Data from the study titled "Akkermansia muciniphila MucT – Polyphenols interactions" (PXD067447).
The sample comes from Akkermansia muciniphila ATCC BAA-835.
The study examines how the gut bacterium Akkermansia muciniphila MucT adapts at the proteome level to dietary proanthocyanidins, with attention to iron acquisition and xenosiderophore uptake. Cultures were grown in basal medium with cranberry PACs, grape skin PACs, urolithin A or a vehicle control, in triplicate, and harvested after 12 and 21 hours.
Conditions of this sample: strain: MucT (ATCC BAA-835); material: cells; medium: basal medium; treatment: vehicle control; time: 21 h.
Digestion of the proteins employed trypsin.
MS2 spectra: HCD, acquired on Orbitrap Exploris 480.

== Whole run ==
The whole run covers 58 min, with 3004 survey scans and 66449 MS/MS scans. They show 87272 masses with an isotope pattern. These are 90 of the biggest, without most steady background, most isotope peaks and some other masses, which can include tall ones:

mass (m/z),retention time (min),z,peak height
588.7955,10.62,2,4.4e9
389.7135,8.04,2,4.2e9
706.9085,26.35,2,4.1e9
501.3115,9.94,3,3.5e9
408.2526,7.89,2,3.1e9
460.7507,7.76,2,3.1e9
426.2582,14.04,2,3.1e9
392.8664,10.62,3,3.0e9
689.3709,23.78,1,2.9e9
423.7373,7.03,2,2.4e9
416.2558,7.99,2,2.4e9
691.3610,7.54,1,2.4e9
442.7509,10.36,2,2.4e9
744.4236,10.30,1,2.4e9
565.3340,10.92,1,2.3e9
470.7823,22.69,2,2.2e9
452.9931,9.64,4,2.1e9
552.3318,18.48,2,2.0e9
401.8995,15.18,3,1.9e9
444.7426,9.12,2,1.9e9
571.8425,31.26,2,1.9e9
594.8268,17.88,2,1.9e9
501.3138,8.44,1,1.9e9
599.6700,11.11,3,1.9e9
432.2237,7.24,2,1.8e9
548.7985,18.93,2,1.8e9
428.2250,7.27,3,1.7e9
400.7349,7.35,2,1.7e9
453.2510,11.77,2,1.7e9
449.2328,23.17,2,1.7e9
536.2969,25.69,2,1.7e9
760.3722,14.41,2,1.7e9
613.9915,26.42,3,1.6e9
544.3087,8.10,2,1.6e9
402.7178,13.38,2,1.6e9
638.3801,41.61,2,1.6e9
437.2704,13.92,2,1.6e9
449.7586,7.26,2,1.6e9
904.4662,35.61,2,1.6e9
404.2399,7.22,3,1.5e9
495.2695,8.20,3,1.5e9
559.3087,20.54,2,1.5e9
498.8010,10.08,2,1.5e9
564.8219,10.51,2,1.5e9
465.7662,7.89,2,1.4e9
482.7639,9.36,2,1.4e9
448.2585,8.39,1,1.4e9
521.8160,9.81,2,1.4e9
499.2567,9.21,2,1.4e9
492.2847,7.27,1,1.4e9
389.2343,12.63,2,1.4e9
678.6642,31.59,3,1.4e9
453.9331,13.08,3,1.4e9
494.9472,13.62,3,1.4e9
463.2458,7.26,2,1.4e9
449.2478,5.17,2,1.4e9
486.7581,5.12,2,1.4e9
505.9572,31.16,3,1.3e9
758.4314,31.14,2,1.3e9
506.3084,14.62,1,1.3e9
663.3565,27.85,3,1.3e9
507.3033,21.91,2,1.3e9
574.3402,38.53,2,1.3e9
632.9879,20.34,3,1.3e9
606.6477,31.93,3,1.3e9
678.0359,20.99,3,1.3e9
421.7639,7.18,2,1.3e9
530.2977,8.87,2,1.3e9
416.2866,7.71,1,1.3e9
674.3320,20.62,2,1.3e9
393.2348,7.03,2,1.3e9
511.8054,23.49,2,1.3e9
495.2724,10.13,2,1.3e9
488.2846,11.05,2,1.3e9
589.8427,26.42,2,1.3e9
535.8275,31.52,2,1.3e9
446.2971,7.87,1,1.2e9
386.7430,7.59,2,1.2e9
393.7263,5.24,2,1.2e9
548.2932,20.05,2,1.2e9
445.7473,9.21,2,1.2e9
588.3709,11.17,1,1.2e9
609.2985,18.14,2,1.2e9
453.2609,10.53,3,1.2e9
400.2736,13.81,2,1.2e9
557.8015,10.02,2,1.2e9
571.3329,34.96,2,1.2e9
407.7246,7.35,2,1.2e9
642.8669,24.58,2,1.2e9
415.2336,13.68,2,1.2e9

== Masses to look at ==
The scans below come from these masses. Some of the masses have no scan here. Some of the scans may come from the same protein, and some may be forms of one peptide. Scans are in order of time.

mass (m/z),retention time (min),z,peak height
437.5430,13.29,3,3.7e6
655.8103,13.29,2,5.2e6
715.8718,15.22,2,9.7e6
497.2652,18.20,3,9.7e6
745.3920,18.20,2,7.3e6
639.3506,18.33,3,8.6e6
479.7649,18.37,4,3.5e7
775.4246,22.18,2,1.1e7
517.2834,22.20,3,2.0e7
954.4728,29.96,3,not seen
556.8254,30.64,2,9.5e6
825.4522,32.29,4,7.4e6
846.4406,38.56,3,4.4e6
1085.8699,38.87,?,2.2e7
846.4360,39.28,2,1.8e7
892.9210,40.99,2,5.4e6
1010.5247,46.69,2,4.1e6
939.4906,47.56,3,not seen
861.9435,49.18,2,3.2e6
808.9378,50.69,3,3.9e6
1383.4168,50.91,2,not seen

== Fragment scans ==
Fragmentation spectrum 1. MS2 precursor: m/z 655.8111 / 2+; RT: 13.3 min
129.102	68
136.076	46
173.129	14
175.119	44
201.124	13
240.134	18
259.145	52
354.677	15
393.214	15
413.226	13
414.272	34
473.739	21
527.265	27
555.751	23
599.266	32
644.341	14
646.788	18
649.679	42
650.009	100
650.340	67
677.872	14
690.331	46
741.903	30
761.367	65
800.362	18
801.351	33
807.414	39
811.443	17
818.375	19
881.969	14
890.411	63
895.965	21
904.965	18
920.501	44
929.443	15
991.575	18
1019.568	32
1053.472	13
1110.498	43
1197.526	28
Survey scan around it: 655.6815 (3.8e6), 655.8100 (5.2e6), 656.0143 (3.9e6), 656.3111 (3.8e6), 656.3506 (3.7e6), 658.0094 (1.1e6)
Peak labels:
  136.076 immonium Y
  173.129 a2
  175.119 y1
  201.124 b2
  240.134 b3-H2O
  413.226 y3
  527.265 y4
  555.751 y9++
  599.266 y10++
  690.331 y5
  761.367 y6
  890.411 y7
  1053.472 y8
  1110.498 y9
  1197.526 y10
Best match: LSGYEAYNHTR
Chance of being right: 99%
Another precursor seems to contribute: YYRGAPVLVKGEDGRER (3+, m/z 655.68): b7 807.414, y7 818.375, b8 920.501, b9 1019.568

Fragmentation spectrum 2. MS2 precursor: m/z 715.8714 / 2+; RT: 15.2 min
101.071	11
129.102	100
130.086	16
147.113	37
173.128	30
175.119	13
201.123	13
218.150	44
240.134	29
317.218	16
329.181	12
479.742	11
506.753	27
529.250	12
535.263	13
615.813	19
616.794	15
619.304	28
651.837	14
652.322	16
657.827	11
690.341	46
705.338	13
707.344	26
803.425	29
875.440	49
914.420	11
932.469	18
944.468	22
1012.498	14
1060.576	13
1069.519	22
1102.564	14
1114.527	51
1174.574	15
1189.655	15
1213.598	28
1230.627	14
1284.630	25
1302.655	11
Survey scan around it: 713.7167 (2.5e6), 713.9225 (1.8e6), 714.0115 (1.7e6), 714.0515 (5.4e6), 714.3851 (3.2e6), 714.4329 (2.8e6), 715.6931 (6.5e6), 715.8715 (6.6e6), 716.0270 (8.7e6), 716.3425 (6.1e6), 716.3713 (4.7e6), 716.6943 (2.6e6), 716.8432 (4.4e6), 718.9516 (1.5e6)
Peak labels:
  101.071 immonium Q
  129.102 y1-H2O
  130.086 y1-NH3
  147.113 y1
  173.128 a2
  201.123 b2
  218.150 y2
  317.218 y3
  329.181 b3
  615.813 y10++
  1102.564 y9
  1114.527 b9
  1213.598 b10
  1230.627 y10
  1284.630 b11
Best match: TVQAWREQDVAK
Chance of being right: 90%
Another precursor seems to contribute: EKDELEVKNQELASANEAK (3+, m/z 715.69): y6 619.304, y7 690.341, y8 803.425, y9 932.469, y11 1174.574, y12 1302.655

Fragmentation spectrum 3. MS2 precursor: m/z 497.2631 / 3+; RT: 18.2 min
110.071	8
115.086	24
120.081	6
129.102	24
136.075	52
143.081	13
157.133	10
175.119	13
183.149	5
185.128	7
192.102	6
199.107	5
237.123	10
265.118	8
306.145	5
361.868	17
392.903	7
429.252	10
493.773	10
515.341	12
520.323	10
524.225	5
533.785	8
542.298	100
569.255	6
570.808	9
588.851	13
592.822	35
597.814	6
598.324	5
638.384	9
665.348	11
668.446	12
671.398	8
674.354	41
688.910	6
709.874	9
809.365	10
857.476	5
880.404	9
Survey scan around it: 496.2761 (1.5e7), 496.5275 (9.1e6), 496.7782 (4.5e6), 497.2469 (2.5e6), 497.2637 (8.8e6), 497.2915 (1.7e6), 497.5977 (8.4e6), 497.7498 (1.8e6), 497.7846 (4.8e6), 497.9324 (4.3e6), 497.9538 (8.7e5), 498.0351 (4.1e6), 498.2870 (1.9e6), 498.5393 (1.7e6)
Peak labels:
  115.086 a2
  136.075 immonium Y
  143.081 b2
  157.133 internal AI-CO
  175.119 y1
  185.128 internal AI
  199.107 internal TP
  237.123 internal YT-CO
  265.118 internal YT
  306.145 b3
  429.252 y7++
  493.773 y8++
  515.341 y4
  533.785 y9-NH3++
  542.298 y9++
  569.255 internal PEQVD
  592.822 y10++
  665.348 y11-H2O++
  674.354 y11++
  709.874 y12++
Best match: AAYTPEQVDAIRR
Chance of being right: 99%

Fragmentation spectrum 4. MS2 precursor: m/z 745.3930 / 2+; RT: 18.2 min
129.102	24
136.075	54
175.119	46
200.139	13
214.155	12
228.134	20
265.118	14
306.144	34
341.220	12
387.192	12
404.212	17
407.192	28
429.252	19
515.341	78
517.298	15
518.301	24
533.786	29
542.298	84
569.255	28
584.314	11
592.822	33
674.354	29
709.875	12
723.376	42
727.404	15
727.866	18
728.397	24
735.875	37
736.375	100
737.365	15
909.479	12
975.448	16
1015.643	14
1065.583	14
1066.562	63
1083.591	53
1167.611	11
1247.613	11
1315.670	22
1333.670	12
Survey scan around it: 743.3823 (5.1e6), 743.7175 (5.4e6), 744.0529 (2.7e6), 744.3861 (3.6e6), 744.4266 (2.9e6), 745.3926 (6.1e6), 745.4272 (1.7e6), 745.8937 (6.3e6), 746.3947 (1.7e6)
The same neutral mass as scan 3, in a different charge state and at about the same time. Shared peaks include scan 3's b3, y1, y4, y7++, y9++, y10++, y11++ and y12++.
Peak labels:
  136.075 immonium Y
  175.119 y1
  200.139 internal QV-CO
  228.134 internal QV
  265.118 internal YT
  306.144 b3
  407.192 b4
  429.252 y7++
  515.341 y4
  533.786 y9-NH3++
  542.298 y9++
  569.255 internal PEQVD
  584.314 y10-NH3++
  592.822 y10++
  674.354 y11++
  709.875 y12++
  975.448 b9
  1065.583 y9-H2O
  1066.562 y9-NH3
  1083.591 y9
  1167.611 y10-NH3
  1315.670 b12
Best match: AAYTPEQVDAIRR
Chance of being right: 99%

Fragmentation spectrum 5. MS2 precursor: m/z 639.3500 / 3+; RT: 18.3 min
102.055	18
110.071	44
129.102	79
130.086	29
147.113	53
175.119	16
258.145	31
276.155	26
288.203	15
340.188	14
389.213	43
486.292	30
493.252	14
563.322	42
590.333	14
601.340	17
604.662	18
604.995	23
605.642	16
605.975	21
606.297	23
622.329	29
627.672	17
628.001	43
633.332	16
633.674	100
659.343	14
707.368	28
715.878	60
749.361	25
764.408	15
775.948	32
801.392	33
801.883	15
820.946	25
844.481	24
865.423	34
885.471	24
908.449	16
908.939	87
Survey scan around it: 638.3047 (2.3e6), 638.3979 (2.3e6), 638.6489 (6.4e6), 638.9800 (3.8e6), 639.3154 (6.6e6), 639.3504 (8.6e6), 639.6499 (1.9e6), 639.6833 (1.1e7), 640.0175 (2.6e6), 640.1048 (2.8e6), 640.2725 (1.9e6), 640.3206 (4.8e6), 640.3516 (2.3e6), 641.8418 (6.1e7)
Peak labels:
  102.055 immonium E
  110.071 immonium H
  129.102 y1-H2O
  130.086 y1-NH3
  147.113 y1
  258.145 y2-H2O
  276.155 y2
  340.188 internal PLE
  486.292 y4
  563.322 y14+++
  633.674 precursor-NH3+++
  659.343 b11++
  707.368 b12-NH3++
  715.878 b12++
  764.408 b13++
  775.948 y13++
  820.946 b14++
  844.481 y14++
  885.471 b15++
Best match: NNHENKPVRDLLPLEK
Chance of being right: 90%

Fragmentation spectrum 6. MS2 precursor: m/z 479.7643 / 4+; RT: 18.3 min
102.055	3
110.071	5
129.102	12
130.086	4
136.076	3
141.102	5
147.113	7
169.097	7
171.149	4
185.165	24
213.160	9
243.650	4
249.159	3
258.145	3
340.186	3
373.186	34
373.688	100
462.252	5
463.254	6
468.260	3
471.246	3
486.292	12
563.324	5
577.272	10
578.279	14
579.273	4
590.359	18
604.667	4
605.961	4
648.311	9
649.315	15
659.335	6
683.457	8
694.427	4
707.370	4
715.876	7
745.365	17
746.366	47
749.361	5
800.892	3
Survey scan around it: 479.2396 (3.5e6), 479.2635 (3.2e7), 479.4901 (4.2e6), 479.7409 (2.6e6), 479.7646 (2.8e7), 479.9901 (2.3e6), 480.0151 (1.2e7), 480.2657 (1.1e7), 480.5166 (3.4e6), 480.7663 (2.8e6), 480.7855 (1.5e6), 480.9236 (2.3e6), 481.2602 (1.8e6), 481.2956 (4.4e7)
Same neutral mass as scan 5, in a different charge state and at about the same time. Recurring here: scan 5's b11++, b12++, y1, y4 and y14+++.
Peak labels:
  102.055 immonium E
  110.071 immonium H
  129.102 y1-H2O
  130.086 y1-NH3
  147.113 y1
  243.650 y4++
  258.145 y2-H2O
  486.292 y4
  563.324 y14+++
  590.359 y10++
  659.335 b11++
  707.370 b12-NH3++
  715.876 b12++
Best match: NNHENKPVRDLLPLEK
Chance of being right: 90%

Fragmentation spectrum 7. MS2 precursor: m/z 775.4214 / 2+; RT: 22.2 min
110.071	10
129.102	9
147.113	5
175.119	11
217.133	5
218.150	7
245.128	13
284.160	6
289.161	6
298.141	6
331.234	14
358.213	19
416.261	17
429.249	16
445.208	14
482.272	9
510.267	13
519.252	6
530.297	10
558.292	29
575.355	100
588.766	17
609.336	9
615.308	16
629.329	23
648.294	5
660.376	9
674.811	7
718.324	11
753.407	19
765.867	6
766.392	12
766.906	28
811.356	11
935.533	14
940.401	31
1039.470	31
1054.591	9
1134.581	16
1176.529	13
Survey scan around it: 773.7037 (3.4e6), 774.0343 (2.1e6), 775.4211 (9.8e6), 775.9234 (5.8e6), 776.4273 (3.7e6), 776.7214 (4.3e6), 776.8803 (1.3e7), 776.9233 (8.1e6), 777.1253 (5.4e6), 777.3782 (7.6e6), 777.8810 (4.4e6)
Peak labels:
  175.119 y1
  416.261 y3
  482.272 b4-H2O
  615.308 b5
  660.376 y10++
  766.906 precursor-NH3++
  935.533 y7
  1134.581 b9
Best match: TERLDYLKDQLR
Chance of being right: 90%

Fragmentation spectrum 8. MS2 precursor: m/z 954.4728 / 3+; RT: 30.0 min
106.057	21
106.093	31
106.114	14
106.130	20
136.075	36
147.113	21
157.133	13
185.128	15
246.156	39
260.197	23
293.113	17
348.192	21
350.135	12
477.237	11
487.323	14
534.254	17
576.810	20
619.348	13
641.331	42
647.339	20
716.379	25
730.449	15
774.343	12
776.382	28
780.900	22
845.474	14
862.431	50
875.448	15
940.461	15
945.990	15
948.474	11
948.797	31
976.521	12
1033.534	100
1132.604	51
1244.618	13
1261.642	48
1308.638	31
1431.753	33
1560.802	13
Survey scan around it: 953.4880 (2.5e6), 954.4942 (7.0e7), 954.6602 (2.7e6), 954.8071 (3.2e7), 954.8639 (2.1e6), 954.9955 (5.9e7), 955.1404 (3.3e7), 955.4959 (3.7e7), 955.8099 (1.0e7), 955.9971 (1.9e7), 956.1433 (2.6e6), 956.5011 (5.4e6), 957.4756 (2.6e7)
Peak labels: none
Best match: unknown

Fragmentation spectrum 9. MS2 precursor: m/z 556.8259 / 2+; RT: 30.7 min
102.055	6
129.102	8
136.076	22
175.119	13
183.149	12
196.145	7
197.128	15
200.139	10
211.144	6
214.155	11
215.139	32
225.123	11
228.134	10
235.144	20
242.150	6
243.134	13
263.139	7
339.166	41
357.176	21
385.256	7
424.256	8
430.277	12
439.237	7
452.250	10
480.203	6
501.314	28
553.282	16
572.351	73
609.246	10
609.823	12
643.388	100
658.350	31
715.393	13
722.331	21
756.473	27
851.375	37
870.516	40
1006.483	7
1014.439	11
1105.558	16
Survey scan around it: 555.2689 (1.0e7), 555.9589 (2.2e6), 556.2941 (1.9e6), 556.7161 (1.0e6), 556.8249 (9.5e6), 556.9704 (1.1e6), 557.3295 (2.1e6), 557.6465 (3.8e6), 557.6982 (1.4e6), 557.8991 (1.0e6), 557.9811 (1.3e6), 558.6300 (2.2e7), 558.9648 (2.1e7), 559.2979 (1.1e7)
Peak labels:
  102.055 a1
  175.119 y1
  200.139 internal LN-CO
  215.139 a2
  225.123 b2-H2O
  228.134 internal LN
  243.134 b2
  339.166 b3-H2O
  357.176 b3
  430.277 y4
  452.250 b4-H2O
  501.314 y5
  572.351 y6
  643.388 y7
  756.473 y8
  870.516 y9
Best match: ELNLAAAALAR
Chance of being right: 99%

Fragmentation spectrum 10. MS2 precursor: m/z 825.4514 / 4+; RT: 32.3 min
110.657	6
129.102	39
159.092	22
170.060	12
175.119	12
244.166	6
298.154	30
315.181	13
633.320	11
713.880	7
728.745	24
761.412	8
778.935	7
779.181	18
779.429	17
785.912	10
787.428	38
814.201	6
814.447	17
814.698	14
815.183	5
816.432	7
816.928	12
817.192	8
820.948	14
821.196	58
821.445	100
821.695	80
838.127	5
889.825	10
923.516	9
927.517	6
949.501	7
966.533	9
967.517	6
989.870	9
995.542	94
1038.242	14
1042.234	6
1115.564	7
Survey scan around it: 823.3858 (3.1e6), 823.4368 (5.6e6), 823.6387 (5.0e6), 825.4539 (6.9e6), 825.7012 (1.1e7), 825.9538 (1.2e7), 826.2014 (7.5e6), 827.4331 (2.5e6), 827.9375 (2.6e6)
Peak labels: none
Best match: unidentified

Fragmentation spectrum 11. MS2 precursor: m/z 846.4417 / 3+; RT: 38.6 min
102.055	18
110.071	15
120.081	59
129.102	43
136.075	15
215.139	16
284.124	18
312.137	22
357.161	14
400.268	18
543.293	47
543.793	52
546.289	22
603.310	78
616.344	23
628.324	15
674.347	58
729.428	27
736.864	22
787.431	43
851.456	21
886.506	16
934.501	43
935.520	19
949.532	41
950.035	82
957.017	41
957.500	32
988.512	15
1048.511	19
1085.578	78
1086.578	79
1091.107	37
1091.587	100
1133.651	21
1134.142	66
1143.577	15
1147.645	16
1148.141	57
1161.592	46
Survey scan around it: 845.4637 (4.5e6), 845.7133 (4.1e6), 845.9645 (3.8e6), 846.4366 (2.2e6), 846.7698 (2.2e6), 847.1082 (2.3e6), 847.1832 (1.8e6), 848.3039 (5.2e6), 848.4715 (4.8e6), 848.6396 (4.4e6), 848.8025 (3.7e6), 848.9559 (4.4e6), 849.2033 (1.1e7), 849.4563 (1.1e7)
Peak labels:
  102.055 immonium E
  110.071 immonium H
  120.081 immonium F
  129.102 y1-H2O
  215.139 a2
  546.289 y6
  603.310 y7
  674.347 y8
  736.864 b14-H2O++
  787.431 y9
  934.501 y10
  1048.511 b10
  1143.577 b11-H2O
  1161.592 b11
Best match: IESSPPHQATLPMTLFLAGPTGSGK
Chance of being right: 90%
Another precursor seems to contribute: IYGLATLRQLRDQLAGQPEGIPCGVITDKPR (4+, m/z 845.46): y3 400.268, y5 616.344, y6 729.428, y10 1085.578

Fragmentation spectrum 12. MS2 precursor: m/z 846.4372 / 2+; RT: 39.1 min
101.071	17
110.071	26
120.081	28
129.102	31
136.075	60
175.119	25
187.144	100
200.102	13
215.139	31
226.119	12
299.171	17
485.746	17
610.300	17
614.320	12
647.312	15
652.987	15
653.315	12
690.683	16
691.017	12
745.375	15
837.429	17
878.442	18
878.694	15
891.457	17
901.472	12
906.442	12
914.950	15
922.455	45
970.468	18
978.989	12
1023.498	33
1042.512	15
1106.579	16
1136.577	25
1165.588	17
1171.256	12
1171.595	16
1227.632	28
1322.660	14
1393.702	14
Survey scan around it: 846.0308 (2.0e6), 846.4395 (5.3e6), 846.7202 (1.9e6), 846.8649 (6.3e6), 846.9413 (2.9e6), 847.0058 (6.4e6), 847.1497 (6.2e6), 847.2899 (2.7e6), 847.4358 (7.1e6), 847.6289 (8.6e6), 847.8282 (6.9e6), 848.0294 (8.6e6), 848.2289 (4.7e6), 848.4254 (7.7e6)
Peak labels:
  101.071 a1
  129.102 y1-H2O
  136.075 immonium Y
  200.102 b2
  299.171 b3
  653.315 y11-NH3++
  837.429 precursor-H2O++
  922.455 y8
  1023.498 y9
  1136.577 y10
  1322.660 y11
  1393.702 y12
Best match: QAVAWLTPYIEADSK
Chance of being right: 90%

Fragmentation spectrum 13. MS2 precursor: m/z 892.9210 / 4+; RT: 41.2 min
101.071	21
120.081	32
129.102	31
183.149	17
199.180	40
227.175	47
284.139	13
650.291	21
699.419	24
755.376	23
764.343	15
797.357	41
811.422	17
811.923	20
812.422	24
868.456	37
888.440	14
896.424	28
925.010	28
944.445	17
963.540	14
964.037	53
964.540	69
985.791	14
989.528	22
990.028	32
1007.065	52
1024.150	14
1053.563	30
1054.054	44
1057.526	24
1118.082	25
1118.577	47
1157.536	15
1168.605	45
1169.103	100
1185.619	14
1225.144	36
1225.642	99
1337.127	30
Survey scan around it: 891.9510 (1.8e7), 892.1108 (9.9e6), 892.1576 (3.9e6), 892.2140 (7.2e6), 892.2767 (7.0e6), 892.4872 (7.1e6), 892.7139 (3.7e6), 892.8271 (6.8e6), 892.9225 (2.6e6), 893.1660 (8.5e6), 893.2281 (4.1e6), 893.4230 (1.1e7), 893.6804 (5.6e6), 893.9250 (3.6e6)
Peak labels: none
Best match: not identified

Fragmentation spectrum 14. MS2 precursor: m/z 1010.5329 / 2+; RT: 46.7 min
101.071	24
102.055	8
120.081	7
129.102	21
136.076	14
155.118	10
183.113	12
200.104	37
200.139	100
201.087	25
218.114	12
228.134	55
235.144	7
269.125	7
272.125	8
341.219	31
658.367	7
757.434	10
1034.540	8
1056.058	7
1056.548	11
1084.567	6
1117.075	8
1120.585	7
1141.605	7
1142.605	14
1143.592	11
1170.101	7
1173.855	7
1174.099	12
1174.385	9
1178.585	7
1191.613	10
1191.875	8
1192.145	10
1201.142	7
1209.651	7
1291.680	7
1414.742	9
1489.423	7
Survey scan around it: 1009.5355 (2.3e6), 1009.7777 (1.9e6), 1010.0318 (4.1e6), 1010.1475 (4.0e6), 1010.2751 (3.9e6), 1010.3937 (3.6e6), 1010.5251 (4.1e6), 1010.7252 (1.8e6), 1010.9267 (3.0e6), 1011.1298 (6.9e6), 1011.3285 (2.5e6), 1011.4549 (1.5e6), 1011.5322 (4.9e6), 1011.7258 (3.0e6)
Peak labels:
  101.071 immonium Q
  102.055 immonium E
  136.076 immonium Y
  1141.605 b12
  1142.605 b12 13C
  1291.680 y12
Best match: TKDPSKAEAAAALYQDALR at M+1
Chance of being right: 45%

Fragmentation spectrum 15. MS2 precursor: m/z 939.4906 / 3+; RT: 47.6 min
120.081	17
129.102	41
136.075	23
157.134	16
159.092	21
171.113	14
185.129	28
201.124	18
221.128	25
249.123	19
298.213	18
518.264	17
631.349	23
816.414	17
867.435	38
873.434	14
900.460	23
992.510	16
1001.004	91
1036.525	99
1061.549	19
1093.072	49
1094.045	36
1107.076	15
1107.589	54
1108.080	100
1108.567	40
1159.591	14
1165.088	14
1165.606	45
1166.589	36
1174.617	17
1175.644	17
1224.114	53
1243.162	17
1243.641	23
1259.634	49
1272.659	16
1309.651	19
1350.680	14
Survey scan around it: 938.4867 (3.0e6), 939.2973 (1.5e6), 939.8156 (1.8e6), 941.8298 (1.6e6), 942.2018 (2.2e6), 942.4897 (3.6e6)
Peak labels:
  120.081 immonium F
  136.075 immonium Y
  157.134 a2
  171.113 internal AV
  185.129 b2
  201.124 internal SI
  298.213 b3
  631.349 b6
  1001.004 y19++
  1036.525 y20++
  1093.072 y21++
  1166.589 y22++
  1224.114 y23++
  1259.634 y24++
Best match: LALADFIAPEGVRDYVGAMAVSIHGSR at M+1
Chance of being right: 90%

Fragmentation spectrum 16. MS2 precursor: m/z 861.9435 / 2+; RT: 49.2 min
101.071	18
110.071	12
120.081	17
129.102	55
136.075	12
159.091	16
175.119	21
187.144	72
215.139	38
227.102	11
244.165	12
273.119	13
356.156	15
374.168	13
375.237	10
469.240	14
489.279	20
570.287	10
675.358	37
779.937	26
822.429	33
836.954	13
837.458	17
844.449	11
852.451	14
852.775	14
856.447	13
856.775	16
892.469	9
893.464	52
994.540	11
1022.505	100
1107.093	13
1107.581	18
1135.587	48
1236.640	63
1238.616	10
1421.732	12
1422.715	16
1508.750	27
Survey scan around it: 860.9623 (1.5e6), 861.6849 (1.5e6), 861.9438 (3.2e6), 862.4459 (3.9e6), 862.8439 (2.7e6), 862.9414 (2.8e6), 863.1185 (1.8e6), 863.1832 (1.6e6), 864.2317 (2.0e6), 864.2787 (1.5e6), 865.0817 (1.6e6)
Peak labels:
  101.071 immonium Q
  120.081 immonium F
  159.091 immonium W
  175.119 y1
  187.144 a2
  215.139 b2
  273.119 internal SGQ
  374.168 internal SGQT
  375.237 y3
  469.240 b5-H2O
  489.279 y4
  570.287 b6-H2O
  675.358 y5
  822.429 y6
  893.464 y7
  1022.505 y8
  1135.587 y9
  1236.640 y10
  1421.732 y12
  1508.750 y13
Best match: TLSGQTIEAFWNSIR
Chance of being right: 99%

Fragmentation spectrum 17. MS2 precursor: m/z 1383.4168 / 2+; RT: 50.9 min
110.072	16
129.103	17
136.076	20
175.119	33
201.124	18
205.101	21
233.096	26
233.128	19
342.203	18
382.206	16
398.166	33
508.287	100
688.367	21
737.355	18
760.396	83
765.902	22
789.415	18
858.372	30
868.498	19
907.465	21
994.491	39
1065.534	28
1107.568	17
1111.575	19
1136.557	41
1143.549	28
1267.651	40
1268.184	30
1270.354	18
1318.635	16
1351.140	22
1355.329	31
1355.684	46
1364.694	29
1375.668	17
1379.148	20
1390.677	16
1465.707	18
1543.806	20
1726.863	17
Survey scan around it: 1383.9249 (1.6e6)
Peak labels: none
Best match: unknown

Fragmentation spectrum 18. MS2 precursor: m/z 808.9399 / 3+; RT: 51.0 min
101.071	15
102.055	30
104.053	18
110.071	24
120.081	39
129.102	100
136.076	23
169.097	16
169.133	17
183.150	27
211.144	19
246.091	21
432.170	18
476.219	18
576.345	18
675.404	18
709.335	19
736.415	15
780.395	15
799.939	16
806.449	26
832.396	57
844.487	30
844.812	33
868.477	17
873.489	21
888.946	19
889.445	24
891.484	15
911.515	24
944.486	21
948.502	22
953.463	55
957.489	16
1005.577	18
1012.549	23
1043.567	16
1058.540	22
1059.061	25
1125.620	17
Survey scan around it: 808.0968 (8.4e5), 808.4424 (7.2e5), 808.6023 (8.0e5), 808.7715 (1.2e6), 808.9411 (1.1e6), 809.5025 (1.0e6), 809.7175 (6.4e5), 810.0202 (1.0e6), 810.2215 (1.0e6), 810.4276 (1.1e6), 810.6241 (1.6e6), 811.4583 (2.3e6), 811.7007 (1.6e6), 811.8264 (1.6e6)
Peak labels: none
Best match: unassigned

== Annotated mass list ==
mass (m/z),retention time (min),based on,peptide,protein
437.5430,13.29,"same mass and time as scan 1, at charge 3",LSGYEAYNHTR,Methionine synthase (B2UNQ8)
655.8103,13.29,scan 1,LSGYEAYNHTR,Methionine synthase (B2UNQ8)
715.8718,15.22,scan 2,TVQAWREQDVAK,Methionine synthase (B2UNQ8)
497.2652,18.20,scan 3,AAYTPEQVDAIRR,Cytochrome c domain-containing protein (B2UN79)
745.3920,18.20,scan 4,AAYTPEQVDAIRR,Cytochrome c domain-containing protein (B2UN79)
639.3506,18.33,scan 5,NNHENKPVRDLLPLEK,Methionine synthase (B2UNQ8)
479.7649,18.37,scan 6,NNHENKPVRDLLPLEK,Methionine synthase (B2UNQ8)
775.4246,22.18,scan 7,TERLDYLKDQLR,Methionine synthase (B2UNQ8)
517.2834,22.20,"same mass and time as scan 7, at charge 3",TERLDYLKDQLR,Methionine synthase (B2UNQ8)
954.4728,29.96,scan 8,unlabelled,-
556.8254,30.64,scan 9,ELNLAAAALAR,Methionine synthase (B2UNQ8)
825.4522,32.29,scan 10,unlabelled,-
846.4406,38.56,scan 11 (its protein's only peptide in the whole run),IESSPPHQATLPMTLFLAGPTGSGK,miaA (rests on one peptide)
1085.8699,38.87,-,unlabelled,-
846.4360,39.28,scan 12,QAVAWLTPYIEADSK,Methionine synthase (B2UNQ8)
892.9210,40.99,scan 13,unlabelled,-
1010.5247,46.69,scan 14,TKDPSKAEAAAALYQDALR at M+1 (only a guess),"Methionine synthase (B2UNQ8), if the peptide is right"
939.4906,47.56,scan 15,LALADFIAPEGVRDYVGAMAVSIHGSR at M+1,Methionine synthase (B2UNQ8)
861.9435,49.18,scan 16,TLSGQTIEAFWNSIR,Methionine synthase (B2UNQ8)
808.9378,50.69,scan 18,unlabelled,-
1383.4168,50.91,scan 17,unlabelled,-

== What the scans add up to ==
- Scans 1, 2, 5, 6, 7, 9, 12, 15 and 16: 8 peptides of Methionine synthase (Amuc_1961, B2UNQ8). These scans cover residues 7-18, 134-144, 254-268, 376-386, 685-696, 762-776, 926-941 and 1099-1125 of its 1253 residues. Scan 14 may belong here too.